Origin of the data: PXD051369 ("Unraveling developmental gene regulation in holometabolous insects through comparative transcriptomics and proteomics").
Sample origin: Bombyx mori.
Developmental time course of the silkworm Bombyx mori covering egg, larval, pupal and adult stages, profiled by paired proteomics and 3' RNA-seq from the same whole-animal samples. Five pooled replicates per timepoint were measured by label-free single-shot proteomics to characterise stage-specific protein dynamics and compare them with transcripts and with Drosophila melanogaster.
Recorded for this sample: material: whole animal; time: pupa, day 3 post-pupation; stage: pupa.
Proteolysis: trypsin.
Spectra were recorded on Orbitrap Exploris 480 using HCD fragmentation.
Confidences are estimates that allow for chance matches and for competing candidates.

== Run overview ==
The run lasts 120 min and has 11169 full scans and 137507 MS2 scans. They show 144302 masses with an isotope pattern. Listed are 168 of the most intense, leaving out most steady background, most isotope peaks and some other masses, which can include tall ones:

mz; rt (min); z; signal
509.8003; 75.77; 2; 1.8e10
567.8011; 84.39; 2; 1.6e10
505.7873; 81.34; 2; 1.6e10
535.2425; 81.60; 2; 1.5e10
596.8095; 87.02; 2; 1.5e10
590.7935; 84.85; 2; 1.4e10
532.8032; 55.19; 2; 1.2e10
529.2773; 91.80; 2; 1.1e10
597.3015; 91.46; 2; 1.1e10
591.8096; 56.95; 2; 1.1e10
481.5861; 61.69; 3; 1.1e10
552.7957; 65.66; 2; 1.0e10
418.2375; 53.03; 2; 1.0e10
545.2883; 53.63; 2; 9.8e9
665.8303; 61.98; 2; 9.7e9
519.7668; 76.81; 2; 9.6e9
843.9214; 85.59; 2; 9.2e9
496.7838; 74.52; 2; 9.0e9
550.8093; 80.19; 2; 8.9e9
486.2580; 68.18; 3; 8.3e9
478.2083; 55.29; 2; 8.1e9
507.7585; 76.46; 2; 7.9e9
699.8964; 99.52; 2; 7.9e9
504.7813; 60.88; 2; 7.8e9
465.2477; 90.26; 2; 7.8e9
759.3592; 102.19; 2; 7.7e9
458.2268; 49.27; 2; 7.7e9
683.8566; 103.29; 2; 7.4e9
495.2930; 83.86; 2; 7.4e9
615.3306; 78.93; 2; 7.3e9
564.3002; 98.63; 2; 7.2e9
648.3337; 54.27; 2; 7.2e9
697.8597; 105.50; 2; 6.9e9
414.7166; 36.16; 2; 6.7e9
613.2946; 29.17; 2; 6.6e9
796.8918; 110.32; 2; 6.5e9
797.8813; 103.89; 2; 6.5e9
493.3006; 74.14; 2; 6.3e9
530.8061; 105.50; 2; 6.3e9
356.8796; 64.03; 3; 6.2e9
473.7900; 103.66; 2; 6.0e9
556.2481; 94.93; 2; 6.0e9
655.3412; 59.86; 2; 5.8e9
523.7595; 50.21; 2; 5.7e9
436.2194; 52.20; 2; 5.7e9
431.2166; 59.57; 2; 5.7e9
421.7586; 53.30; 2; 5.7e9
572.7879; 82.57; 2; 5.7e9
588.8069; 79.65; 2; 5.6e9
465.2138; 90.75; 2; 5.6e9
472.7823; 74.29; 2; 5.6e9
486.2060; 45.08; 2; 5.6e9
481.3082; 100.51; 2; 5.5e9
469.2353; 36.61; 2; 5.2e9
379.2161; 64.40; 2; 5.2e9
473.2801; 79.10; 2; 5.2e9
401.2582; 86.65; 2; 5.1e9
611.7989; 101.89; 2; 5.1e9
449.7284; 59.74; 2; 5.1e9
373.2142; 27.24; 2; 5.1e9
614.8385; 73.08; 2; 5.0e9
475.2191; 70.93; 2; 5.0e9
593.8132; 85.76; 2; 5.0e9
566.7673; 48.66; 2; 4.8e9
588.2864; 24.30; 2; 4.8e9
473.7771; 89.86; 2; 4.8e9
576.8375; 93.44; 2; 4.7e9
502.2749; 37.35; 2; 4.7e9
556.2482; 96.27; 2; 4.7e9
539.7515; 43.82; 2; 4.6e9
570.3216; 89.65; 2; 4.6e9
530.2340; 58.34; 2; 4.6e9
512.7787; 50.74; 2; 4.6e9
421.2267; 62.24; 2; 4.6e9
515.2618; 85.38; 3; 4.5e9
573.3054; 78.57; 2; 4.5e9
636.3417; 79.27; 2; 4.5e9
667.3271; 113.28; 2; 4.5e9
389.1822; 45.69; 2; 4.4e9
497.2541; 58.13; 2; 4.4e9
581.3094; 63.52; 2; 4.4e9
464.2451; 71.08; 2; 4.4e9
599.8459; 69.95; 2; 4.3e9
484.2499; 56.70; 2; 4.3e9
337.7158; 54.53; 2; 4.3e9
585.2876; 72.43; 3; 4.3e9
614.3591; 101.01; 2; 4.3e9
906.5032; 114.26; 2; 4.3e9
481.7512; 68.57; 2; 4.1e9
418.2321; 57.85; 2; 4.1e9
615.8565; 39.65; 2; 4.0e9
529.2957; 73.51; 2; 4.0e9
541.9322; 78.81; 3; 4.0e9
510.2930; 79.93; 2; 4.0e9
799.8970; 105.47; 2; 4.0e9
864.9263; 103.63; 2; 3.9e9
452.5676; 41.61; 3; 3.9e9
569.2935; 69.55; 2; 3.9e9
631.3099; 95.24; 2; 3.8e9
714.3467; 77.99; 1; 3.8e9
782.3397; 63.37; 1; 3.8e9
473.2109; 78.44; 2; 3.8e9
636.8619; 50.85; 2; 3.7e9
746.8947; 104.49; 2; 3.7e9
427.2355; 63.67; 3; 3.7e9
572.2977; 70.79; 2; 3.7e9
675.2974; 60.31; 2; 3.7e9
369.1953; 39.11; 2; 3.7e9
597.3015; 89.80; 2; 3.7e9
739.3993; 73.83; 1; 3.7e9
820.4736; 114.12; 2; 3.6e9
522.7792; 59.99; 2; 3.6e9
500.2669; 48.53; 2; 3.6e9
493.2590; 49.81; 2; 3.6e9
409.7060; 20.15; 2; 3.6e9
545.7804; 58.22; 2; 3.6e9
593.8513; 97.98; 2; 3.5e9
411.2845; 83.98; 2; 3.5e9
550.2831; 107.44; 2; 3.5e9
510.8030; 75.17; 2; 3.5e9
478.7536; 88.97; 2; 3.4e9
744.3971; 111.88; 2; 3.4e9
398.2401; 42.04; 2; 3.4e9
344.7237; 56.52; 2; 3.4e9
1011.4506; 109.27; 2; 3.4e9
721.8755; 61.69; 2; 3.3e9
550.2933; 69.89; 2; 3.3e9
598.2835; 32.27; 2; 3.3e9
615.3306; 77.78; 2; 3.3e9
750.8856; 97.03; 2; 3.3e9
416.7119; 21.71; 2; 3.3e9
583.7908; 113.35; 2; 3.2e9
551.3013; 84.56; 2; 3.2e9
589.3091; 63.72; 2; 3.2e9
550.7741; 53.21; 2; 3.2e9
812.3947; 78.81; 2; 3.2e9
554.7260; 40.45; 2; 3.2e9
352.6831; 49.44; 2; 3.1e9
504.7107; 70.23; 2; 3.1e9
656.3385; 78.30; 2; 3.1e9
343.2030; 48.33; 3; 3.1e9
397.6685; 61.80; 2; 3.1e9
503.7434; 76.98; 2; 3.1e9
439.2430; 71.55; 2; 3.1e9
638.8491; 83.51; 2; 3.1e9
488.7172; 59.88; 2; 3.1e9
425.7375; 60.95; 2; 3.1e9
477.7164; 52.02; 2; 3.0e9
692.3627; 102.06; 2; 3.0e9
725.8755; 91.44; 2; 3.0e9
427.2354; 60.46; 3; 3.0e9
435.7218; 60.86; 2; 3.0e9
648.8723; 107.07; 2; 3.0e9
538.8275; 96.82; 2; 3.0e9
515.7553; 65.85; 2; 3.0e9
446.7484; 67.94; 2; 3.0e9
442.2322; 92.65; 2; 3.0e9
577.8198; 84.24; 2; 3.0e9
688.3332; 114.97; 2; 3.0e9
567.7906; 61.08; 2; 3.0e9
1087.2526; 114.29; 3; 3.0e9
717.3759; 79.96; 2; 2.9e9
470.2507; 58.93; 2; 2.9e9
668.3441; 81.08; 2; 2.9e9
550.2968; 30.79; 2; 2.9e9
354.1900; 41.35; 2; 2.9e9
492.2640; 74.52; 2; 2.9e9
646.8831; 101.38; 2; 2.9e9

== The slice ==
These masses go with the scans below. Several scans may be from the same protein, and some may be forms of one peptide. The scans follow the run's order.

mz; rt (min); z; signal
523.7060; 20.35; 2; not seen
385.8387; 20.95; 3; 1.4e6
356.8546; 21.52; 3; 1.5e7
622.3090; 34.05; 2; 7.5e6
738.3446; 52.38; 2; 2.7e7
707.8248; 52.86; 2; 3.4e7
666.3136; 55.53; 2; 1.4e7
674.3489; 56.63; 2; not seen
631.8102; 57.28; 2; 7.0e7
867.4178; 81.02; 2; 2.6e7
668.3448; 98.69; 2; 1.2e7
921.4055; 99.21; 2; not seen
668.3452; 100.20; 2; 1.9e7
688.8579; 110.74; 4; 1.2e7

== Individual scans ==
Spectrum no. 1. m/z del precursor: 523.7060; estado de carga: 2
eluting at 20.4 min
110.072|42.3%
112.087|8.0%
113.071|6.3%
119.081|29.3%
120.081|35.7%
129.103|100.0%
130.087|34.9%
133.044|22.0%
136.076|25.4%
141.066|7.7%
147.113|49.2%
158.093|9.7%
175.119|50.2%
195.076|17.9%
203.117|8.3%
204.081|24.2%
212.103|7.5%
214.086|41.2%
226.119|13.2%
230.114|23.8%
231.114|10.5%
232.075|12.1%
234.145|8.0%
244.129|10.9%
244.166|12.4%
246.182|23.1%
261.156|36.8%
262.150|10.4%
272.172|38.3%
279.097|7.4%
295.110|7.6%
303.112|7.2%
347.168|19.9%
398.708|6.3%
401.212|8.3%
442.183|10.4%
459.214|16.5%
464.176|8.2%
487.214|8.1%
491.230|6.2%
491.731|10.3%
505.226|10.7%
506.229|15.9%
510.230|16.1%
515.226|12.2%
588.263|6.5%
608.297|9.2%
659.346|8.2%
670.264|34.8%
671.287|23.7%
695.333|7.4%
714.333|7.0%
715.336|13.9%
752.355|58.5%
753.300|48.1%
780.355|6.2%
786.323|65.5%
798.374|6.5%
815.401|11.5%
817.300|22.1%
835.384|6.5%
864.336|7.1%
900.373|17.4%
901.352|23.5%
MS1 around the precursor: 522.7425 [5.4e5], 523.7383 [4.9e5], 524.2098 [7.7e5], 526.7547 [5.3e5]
Possible peptides:
- TQM[Oxidation]C[Carbamidomethyl]YGDR | 85%
Protein: Serine protease HP21 (F5BZV1)
Fragment matches: 175.119 (y1 +R); 347.168 (y3 +GD); 510.230 (y4 +Y); 670.264 (y5 +C[Carbamidomethyl]); 817.300 (y6 +M[Oxidation]); 230.114 (b2 +TQ); 158.093 (y1-17); 753.300 (y6-64); 464.176 (y7-18(2+)); 212.103 (b2-18); 112.087 (imm. R-17); 133.044 (imm. C(cam)); 136.076 (imm. Y)

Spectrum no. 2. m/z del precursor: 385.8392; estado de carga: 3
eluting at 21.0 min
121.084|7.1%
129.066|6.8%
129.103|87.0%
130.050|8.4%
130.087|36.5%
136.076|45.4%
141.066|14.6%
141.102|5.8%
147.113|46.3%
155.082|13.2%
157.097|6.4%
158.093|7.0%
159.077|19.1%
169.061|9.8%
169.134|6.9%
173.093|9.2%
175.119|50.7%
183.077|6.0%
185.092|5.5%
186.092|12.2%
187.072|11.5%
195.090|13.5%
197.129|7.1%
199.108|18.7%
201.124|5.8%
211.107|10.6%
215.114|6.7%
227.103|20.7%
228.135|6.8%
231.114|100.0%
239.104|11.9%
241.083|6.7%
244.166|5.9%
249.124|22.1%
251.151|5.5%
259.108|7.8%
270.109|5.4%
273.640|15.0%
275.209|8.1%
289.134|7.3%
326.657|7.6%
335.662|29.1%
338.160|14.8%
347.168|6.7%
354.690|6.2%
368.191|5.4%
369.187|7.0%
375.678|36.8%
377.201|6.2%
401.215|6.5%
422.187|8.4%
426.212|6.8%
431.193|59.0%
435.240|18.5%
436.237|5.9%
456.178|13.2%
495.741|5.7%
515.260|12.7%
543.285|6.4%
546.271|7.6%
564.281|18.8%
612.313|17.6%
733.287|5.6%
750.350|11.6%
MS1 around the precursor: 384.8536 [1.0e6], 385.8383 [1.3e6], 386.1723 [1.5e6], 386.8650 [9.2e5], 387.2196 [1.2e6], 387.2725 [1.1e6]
Possible peptides:
- EFEGEEC[Carbamidomethyl]KK | 99%
Protein: Serine protease HP21 (F5BZV1)
Fragment matches: 147.113 (y1 +K); 275.209 (y2 +K); 435.240 (y3 +C[Carbamidomethyl]); 564.281 (y4 +E); 347.168 (y5(2+) +E); 750.350 (y6 +G); 375.678 (y6(2+)); 129.103 (y1-18); 130.087 (y1-17); 546.271 (y4-18); 273.640 (y4-18(2+)); 338.160 (y5-18(2+)); 431.193 (y7-18(2+)); 259.108 (b2-18); 249.124 (a2)

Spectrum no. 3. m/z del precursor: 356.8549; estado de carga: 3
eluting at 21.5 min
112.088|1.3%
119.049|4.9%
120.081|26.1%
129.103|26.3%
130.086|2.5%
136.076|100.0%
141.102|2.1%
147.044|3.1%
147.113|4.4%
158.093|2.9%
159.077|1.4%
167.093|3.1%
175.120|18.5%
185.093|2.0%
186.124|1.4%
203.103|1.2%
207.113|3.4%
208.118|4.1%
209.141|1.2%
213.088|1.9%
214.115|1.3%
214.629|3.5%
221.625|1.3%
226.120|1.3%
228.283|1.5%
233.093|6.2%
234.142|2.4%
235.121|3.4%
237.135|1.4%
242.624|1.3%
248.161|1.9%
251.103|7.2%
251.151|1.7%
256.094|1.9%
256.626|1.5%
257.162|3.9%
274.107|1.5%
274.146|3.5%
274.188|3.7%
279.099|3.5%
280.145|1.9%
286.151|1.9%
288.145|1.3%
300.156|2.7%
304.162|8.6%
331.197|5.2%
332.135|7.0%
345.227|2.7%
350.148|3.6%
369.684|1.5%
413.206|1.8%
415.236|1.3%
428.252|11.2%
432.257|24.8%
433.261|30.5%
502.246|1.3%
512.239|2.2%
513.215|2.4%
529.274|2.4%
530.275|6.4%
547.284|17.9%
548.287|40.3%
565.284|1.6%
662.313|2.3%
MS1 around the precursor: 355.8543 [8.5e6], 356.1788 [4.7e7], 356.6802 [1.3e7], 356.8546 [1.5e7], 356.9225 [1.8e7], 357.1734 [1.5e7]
Possible peptides:
- HPDYKPPSK | 99%
Protein: Serine protease HP21 (F5BZV1)
Fragment matches: 147.113 (y1 +K); 234.142 (y2 +S); 331.197 (y3 +P); 428.252 (y4 +P); 214.629 (y4(2+)); 235.121 (b2 +HP); 350.148 (b3 +D); 513.215 (b4 +Y); 369.684 (b6(2+) +KP); 129.103 (y1-18); 130.086 (y1-17); 332.135 (b3-18); 136.076 (imm. Y)

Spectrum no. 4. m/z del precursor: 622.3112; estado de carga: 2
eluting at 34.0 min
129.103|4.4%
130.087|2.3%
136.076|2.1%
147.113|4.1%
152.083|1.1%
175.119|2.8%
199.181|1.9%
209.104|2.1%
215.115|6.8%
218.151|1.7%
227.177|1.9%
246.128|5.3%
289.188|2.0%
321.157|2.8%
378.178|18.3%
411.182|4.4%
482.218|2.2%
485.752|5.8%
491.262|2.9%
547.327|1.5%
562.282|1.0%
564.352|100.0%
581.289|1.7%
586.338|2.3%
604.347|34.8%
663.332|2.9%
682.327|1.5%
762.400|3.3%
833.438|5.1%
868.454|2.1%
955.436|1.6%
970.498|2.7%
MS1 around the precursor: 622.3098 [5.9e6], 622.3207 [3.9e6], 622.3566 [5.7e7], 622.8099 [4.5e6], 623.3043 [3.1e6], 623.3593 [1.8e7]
Possible peptides:
- [Gln->pyro-Glu]-QLADAC[Carbamidomethyl]ERVAK | 65%
Protein: Angiomotin C-terminal domain-containing protein (A0A8R2QZQ7), if the peptide is right
Fragment matches: 147.113 (y1 +K); 218.151 (y2 +A); 762.400 (y6); 833.438 (y7 +A); 411.182 (b4); 482.218 (b5 +A); 129.103 (y1-18); 130.087 (y1-17)

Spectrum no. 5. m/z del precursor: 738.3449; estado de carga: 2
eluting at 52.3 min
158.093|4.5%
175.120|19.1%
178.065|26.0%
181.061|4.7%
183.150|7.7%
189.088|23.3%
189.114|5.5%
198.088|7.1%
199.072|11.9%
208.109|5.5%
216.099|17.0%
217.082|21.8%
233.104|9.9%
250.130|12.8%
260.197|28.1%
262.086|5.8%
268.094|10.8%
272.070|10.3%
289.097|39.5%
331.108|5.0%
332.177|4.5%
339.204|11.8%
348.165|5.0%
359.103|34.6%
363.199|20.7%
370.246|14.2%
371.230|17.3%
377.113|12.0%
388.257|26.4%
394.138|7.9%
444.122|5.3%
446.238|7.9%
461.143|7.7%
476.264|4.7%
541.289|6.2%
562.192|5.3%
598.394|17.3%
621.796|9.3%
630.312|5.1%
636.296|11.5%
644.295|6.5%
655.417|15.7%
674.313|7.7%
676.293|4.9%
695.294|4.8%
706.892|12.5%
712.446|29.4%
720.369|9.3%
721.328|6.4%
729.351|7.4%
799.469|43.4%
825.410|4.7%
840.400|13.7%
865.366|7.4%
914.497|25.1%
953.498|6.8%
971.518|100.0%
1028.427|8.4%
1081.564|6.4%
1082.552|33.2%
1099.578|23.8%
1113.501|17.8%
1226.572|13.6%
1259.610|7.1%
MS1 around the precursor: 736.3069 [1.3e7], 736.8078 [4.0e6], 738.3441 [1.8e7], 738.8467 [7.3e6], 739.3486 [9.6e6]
Possible peptides:
- DTC[Carbamidomethyl]QGDSGGPIQIK | 99%
Protein: Serine protease HP21 (F5BZV1)
Fragment matches: 260.197 (y2 +IK); 388.257 (y3 +Q); 598.394 (y5 +PI); 655.417 (y6 +G); 799.469 (y8 +SG); 914.497 (y9 +D); 971.518 (y10 +G); 1099.578 (y11 +Q); 1259.610 (y12 +C[Carbamidomethyl]); 630.312 (y12(2+)); 217.082 (b2 +DT); 377.113 (b3 +C[Carbamidomethyl]); 562.192 (b5 +QG); 370.246 (y3-18); 371.230 (y3-17); 1081.564 (y11-18); 1082.552 (y11-17); 541.289 (y11-18(2+)); 621.796 (y12-17(2+)); 199.072 (b2-18); 359.103 (b3-18); 189.088 (a2); 262.086 (internal-TC[Carbamidomethyl]); 289.097 (internal-C[Carbamidomethyl]Q); 339.204 (internal-PIQ); 461.143 (internal-C[Carbamidomethyl]QGD)

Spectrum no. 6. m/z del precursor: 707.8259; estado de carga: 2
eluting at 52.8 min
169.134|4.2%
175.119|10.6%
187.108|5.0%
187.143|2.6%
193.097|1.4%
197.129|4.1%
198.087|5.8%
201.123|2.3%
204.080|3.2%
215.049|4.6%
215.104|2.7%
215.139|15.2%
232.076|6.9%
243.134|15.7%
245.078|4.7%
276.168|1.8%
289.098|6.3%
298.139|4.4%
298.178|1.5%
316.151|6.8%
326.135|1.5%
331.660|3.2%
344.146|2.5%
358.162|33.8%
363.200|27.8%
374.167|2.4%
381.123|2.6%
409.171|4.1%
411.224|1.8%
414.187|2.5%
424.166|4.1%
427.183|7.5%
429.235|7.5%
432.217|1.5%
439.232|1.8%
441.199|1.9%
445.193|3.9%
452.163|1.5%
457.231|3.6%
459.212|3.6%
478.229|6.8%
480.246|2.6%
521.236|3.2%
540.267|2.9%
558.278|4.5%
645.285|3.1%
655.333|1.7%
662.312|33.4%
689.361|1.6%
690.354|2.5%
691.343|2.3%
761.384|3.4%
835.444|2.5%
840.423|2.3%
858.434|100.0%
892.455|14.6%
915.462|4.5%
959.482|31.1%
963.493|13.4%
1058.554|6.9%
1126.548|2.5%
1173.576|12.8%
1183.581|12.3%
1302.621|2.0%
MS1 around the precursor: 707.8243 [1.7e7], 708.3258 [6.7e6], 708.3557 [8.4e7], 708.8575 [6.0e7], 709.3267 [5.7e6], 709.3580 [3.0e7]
Possible peptides:
- AC[Carbamidomethyl]GYAGEPGIYTR | 99%
Protein: Serine protease HP21 (F5BZV1)
Fragment matches: 175.119 (y1 +R); 276.168 (y2 +T); 439.232 (y3 +Y); 835.444 (y7); 892.455 (y8 +G); 963.493 (y9 +A); 1126.548 (y10 +Y); 1183.581 (y11 +G); 232.076 (b2 +AC[Carbamidomethyl]); 289.098 (b3 +G); 452.163 (b4 +Y); 689.361 (y6-17); 204.080 (a2); 424.166 (a4)

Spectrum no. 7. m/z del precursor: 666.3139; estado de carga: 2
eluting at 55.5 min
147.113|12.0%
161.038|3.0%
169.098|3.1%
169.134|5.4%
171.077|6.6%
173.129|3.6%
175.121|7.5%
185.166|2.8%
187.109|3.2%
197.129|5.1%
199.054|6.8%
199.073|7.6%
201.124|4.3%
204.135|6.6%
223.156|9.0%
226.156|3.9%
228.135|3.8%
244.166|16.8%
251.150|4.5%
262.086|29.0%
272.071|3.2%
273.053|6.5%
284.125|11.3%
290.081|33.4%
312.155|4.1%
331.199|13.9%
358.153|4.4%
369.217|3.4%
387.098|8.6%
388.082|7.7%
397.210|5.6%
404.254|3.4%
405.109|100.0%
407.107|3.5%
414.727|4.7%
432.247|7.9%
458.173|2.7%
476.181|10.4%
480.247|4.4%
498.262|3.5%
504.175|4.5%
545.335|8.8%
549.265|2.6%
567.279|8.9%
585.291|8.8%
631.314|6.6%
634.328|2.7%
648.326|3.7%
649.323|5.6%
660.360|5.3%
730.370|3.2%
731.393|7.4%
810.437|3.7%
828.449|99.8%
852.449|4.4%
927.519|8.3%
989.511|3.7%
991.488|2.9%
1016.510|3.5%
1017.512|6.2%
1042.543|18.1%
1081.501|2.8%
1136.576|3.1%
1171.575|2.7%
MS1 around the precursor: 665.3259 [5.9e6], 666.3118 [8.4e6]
Possible peptides:
- C[Carbamidomethyl]EDVPADLTSPK | 99%
Protein: Serine protease HP21 (F5BZV1)
Fragment matches: 147.113 (y1 +K); 244.166 (y2 +P); 331.199 (y3 +S); 432.247 (y4 +T); 545.335 (y5 +L); 660.360 (y6 +D); 731.393 (y7 +A); 828.449 (y8 +P); 414.727 (y8(2+)); 927.519 (y9 +V); 1042.543 (y10 +D); 290.081 (b2 +C[Carbamidomethyl]E); 405.109 (b3 +D); 504.175 (b4 +V); 226.156 (y2-18); 810.437 (y8-18); 272.071 (b2-18); 387.098 (b3-18); 262.086 (a2); 476.181 (a4); 169.098 (internal-PA); 169.134 (internal-VP-28); 197.129 (internal-VP); 284.125 (internal-PAD); 312.155 (internal-DVP); 397.210 (internal-PADL); 585.291 (internal-PADLTS)

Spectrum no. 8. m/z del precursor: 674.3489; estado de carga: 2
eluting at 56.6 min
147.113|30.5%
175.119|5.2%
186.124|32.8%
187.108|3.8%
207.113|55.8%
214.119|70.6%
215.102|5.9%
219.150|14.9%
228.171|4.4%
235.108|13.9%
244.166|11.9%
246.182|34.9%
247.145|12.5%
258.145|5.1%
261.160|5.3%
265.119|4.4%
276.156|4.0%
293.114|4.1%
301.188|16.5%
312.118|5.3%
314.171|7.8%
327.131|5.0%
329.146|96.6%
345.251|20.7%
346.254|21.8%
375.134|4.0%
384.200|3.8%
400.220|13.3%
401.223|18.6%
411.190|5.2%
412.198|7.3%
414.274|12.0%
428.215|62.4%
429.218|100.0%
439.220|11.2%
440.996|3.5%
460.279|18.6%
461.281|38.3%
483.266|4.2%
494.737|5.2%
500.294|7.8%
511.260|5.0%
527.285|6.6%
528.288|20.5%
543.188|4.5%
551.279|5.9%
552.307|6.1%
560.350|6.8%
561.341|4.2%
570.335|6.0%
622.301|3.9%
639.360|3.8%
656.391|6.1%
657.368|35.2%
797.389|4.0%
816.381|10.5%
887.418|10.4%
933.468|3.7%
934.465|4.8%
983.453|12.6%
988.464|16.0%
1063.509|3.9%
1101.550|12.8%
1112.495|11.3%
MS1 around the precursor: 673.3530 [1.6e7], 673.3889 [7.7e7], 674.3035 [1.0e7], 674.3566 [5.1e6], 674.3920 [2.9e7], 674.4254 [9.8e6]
Possible peptides:
- FVLTAGHC[Carbamidomethyl]LSSR | 90%
Protein: Serine protease HP21 (F5BZV1)
Fragment matches: 175.119 (y1 +R); 622.301 (y5); 816.381 (y7 +GH); 887.418 (y8 +A); 988.464 (y9 +T); 494.737 (y9(2+)); 1101.550 (y10 +L); 551.279 (y10(2+)); 247.145 (b2 +FV); 461.281 (b4 +LT); 219.150 (a2)
Further peaks fit a co-eluting peptide: AYEGENMLYEK, 2+, precursor 673.80. Ions: 147.113 (y1); 235.108 (b2); 276.156 (y2); 439.220 (y3); 552.307 (y4); 797.389 (y6); 983.453 (y8); 1112.495 (y9)

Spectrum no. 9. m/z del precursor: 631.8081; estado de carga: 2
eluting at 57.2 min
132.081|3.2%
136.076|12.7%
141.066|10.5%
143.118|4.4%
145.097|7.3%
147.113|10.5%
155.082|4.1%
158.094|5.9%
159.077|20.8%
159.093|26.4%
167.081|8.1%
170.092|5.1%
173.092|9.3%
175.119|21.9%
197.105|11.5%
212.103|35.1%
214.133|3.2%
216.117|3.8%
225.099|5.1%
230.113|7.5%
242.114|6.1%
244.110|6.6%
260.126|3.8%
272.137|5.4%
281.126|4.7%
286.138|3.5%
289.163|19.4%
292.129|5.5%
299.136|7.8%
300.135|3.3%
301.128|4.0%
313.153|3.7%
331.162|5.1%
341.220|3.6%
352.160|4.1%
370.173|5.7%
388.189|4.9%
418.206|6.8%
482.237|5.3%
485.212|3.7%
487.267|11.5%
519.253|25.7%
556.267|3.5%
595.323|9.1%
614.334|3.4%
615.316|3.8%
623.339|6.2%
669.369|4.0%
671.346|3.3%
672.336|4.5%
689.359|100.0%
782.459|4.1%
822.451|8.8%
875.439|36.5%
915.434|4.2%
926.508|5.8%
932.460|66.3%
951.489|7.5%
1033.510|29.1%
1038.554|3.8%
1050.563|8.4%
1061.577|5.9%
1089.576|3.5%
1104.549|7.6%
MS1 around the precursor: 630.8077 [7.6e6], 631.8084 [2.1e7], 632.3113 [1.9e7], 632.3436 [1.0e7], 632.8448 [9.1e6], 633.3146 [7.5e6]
Possible peptides:
- ASATGWGLTENR | 99%
Protein: Serine protease HP21 (F5BZV1)
Fragment matches: 175.119 (y1 +R); 289.163 (y2 +N); 418.206 (y3 +E); 519.253 (y4 +T); 689.359 (y6 +GL); 875.439 (y7 +W); 932.460 (y8 +G); 1033.510 (y9 +T); 1104.549 (y10 +A); 159.077 (b2 +AS); 230.113 (b3 +A); 331.162 (b4 +T); 158.094 (y1-17); 272.137 (y2-17); 615.316 (y5-17); 671.346 (y6-18); 672.336 (y6-17); 915.434 (y8-17); 141.066 (b2-18); 212.103 (b3-18); 313.153 (b4-18); 370.173 (b5-18); 145.097 (internal-AT-28); 155.082 (internal-AT-18); 173.092 (internal-AT); 242.114 (internal-SAT-18); 244.110 (internal-GW); 260.126 (internal-SAT); 301.128 (internal-GWG); 159.093 (imm. W)
Further peaks fit a co-eluting peptide: GRVENILSGYR, 2+, precursor 632.34. Ions: 482.237 (y4); 595.323 (y5); 669.369 (b6); 822.451 (y7); 926.508 (b9); 951.489 (y8); 1050.563 (y9); 1089.576 (b10)

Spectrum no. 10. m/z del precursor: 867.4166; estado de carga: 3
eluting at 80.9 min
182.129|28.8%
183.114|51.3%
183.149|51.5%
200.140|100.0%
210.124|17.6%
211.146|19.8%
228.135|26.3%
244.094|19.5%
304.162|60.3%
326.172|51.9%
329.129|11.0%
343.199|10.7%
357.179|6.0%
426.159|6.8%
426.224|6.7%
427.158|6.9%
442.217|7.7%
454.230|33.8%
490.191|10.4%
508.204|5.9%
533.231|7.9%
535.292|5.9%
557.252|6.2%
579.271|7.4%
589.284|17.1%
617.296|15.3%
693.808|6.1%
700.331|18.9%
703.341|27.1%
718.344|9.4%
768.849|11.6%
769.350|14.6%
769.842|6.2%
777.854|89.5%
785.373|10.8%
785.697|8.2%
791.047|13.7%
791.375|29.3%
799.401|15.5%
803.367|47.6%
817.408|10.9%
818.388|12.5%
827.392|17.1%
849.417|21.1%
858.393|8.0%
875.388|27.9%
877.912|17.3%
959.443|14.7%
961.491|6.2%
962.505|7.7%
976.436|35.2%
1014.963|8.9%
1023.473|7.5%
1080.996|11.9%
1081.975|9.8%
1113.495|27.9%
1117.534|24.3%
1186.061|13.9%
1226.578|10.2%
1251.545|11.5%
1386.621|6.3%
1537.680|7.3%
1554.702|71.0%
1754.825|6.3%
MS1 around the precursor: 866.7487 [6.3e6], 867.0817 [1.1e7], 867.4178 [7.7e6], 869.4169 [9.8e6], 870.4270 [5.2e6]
Possible peptides:
- QVPLDQYTVPAC[Carbamidomethyl]LHTGDAVNDER selected as M+2 | 99%
Protein: Serine protease HP21 (F5BZV1)
Fragment matches: 304.162 (y2 +ER); 533.231 (y4 +ND); 703.341 (y6 +AV); 875.388 (y8 +GD); 976.436 (y9 +T); 1113.495 (y10 +H); 557.252 (y10(2+)); 1226.578 (y11 +L); 1386.621 (y12 +C[Carbamidomethyl]); 693.808 (y12(2+)); 1554.702 (y14 +PA); 777.854 (y14(2+)); 827.392 (y15(2+) +V); 1754.825 (y16 +T); 877.912 (y16(2+)); 959.443 (y17(2+) +Y); 1023.473 (y18(2+) +Q); 1080.996 (y19(2+) +D); 1186.061 (y21(2+) +PL); 228.135 (b2 +QV); 1537.680 (y14-17); 768.849 (y14-18(2+)); 818.388 (y15-18(2+)); 1014.963 (y18-17(2+)); 210.124 (b2-18); 535.292 (b5-18); 200.140 (a2); 183.149 (internal-PL-28); 211.146 (internal-PL); 244.094 (internal-DQ); 326.172 (internal-PLD); 329.129 (internal-PAC[Carbamidomethyl]); 357.179 (internal-LDQ); 442.217 (internal-PAC[Carbamidomethyl]L); 454.230 (internal-PLDQ); 508.204 (internal-DQYT); 579.271 (internal-PAC[Carbamidomethyl]LH); 617.296 (internal-PLDQY); 718.344 (internal-PLDQYT); 769.350 (y14-18(2+)+i)

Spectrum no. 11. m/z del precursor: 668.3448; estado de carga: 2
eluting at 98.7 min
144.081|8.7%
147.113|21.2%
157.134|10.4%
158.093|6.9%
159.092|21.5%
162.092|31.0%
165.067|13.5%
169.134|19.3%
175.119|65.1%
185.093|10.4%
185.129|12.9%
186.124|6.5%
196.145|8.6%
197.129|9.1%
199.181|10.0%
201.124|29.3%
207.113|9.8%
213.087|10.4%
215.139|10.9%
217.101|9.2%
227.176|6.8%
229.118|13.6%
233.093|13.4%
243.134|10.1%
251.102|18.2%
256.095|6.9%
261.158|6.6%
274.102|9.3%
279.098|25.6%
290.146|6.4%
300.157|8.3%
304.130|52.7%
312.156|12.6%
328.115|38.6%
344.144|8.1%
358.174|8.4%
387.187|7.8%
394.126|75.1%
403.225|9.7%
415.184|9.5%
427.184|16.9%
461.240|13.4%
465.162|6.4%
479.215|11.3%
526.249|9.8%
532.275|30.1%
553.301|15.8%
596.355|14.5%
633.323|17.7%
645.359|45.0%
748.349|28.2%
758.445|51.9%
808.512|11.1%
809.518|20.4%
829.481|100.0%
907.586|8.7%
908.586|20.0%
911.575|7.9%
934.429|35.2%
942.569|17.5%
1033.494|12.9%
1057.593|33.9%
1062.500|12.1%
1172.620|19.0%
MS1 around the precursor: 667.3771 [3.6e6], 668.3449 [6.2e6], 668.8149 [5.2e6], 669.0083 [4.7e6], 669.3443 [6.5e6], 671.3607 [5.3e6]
Possible peptides:
- YN[Deamidated]DIALLELDR | 99%
Protein: Serine protease HP21 (F5BZV1)
Fragment matches: 175.119 (y1 +R); 290.146 (y2 +D); 532.275 (y4 +EL); 645.359 (y5 +L); 758.445 (y6 +L); 829.481 (y7 +A); 942.569 (y8 +I); 1057.593 (y9 +D); 1172.620 (y10 +N[Deamidated]); 279.098 (b2 +YN[Deamidated]); 394.126 (b3 +D); 158.093 (y1-17); 251.102 (a2); 157.134 (internal-IA-28); 185.129 (internal-IA); 199.181 (internal-LL-28); 201.124 (internal-DI-28); 215.139 (internal-LE-28); 227.176 (internal-LL); 229.118 (internal-DI); 243.134 (internal-LE); 300.157 (internal-DIA); 344.144 (internal-N[Deamidated]DI); 415.184 (internal-N[Deamidated]DIA)

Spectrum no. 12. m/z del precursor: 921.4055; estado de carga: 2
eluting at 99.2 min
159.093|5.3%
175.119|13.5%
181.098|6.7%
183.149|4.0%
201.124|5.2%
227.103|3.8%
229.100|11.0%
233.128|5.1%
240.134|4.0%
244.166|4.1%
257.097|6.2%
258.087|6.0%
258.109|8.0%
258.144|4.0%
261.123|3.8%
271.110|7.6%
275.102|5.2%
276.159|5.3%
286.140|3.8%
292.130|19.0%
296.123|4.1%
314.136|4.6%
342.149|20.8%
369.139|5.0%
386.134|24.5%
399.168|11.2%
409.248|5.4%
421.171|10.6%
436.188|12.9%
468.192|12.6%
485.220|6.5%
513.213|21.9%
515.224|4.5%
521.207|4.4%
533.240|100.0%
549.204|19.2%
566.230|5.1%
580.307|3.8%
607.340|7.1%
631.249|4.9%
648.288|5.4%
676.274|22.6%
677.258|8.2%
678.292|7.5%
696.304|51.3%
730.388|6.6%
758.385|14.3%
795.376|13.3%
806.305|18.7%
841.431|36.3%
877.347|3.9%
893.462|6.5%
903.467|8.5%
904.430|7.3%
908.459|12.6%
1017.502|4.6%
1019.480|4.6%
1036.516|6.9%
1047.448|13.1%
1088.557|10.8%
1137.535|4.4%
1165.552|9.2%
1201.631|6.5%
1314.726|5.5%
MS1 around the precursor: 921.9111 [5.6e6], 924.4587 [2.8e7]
Possible peptides:
- C[Pyro-carbamidomethyl]IEYQEQLVYPC[Carbamidomethyl]EK | 75%
Protein: Serine protease HP21 (F5BZV1), if the peptide is right
Fragment matches: 276.159 (y2 +EK); 436.188 (y3 +C[Carbamidomethyl]); 533.240 (y4 +P); 696.304 (y5 +Y); 795.376 (y6 +V); 908.459 (y7 +L); 1036.516 (y8 +Q); 1165.552 (y9 +E); 257.097 (b2 +C[Pyro-carbamidomethyl]I); 386.134 (b3 +E); 549.204 (b4 +Y); 677.258 (b5 +Q); 806.305 (b6 +E); 1047.448 (b8 +QL); 258.144 (y2-18); 515.224 (y4-18); 678.292 (y5-18); 1019.480 (y8-17); 229.100 (a2); 521.207 (a4); 233.128 (internal-YP-28); 258.109 (internal-QE); 261.123 (internal-YP); 292.130 (internal-YQ); 421.171 (internal-EYQ)

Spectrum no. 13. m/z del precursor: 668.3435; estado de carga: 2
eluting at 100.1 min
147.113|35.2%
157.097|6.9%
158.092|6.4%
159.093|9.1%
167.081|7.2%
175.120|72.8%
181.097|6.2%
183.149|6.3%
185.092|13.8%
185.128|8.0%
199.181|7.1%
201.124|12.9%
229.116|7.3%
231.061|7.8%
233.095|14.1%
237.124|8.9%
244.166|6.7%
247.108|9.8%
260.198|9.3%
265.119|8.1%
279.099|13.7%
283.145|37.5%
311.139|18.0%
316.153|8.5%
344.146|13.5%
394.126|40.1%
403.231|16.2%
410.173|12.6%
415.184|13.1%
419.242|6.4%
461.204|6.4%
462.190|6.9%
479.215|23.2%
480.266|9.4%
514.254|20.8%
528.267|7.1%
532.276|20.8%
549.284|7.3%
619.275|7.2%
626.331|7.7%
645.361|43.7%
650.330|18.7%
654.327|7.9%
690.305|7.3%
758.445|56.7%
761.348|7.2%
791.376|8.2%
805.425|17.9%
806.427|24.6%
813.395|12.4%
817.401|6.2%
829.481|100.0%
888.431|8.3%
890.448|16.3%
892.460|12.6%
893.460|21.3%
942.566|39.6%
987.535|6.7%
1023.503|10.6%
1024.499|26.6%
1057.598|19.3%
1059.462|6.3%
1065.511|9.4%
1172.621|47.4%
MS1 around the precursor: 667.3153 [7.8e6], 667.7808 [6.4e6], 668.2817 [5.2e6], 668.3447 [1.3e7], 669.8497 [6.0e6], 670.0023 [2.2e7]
The same precursor as scan 11. Shared peaks include that scan's y1, y4, y5, y6, y7, y8, y9 and y10.
Possible peptides:
- YN[Deamidated]DIALLELDR | 99%
Protein: Serine protease HP21 (F5BZV1)
Fragment matches: 175.120 (y1 +R); 403.231 (y3 +LD); 532.276 (y4 +E); 645.361 (y5 +L); 758.445 (y6 +L); 829.481 (y7 +A); 942.566 (y8 +I); 1057.598 (y9 +D); 1172.621 (y10 +N[Deamidated]); 279.099 (b2 +YN[Deamidated]); 394.126 (b3 +D); 158.092 (y1-17); 185.128 (internal-IA); 231.061 (internal-N[Deamidated]D); 344.146 (internal-N[Deamidated]DI); 415.184 (internal-N[Deamidated]DIA)

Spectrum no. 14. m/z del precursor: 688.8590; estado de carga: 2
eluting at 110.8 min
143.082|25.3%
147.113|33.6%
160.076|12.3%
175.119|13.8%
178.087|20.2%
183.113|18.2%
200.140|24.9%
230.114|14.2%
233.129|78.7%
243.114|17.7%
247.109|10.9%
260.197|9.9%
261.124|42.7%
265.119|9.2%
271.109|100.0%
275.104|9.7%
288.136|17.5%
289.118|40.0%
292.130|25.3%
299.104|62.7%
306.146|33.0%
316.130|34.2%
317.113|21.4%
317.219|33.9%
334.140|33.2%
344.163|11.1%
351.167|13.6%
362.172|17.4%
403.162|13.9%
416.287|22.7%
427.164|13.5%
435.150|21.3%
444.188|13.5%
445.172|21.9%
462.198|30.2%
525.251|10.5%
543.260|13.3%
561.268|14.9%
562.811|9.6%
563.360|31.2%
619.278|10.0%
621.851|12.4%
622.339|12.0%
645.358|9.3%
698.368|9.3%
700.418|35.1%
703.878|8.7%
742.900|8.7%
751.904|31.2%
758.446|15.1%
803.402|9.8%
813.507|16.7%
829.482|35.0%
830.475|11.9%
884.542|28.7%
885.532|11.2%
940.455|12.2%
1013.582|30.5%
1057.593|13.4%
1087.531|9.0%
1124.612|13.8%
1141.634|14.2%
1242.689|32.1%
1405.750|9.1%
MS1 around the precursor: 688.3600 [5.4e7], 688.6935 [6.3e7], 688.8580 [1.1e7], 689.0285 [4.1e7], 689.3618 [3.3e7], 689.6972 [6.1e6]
Possible peptides:
- [Acetyl]-YNDIALLELDR | 40%
Protein: Serine protease HP21 (F5BZV1), if the peptide is right
Fragment matches: 175.119 (y1 +R); 645.358 (y5); 758.446 (y6 +L); 829.482 (y7 +A); 1057.593 (y9 +DI); 435.150 (b3 +[Acetyl]-YND); 619.278 (b5 +IA); 178.087 (a1); 292.130 (a2)

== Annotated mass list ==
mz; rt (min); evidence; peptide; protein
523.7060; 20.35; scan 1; TQM[Oxidation]C[Carbamidomethyl]YGDR; Serine protease HP21 (F5BZV1)
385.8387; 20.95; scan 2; EFEGEEC[Carbamidomethyl]KK; Serine protease HP21 (F5BZV1)
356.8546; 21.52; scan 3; HPDYKPPSK; Serine protease HP21 (F5BZV1)
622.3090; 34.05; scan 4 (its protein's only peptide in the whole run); [Gln->pyro-Glu]-QLADAC[Carbamidomethyl]ERVAK (uncertain); Angiomotin C-terminal domain-containing protein (A0A8R2QZQ7), if the peptide is right (rests on one peptide)
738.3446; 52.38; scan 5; DTC[Carbamidomethyl]QGDSGGPIQIK; Serine protease HP21 (F5BZV1)
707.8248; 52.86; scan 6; AC[Carbamidomethyl]GYAGEPGIYTR; Serine protease HP21 (F5BZV1)
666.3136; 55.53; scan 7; C[Carbamidomethyl]EDVPADLTSPK; Serine protease HP21 (F5BZV1)
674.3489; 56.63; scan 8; FVLTAGHC[Carbamidomethyl]LSSR; Serine protease HP21 (F5BZV1)
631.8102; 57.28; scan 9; ASATGWGLTENR; Serine protease HP21 (F5BZV1)
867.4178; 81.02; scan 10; QVPLDQYTVPAC[Carbamidomethyl]LHTGDAVNDER selected as M+2; Serine protease HP21 (F5BZV1)
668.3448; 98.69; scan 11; YN[Deamidated]DIALLELDR; Serine protease HP21 (F5BZV1)
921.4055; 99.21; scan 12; C[Pyro-carbamidomethyl]IEYQEQLVYPC[Carbamidomethyl]EK (uncertain); Serine protease HP21 (F5BZV1), if the peptide is right
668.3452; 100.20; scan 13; YN[Deamidated]DIALLELDR; Serine protease HP21 (F5BZV1)
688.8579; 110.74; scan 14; [Acetyl]-YNDIALLELDR (only a guess); Serine protease HP21 (F5BZV1), if the peptide is right

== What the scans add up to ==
- Scans 1, 2, 3, 5, 6, 7, 8, 9, 10, 11 and 13: 10 peptides of Serine protease HP21 (F5BZV1). These scans cover residues 20-28, 110-121, 204-215, 248-302, 340-347, 352-365 and 384-396 of its 410 residues. Scans 12 and 14 may belong here too.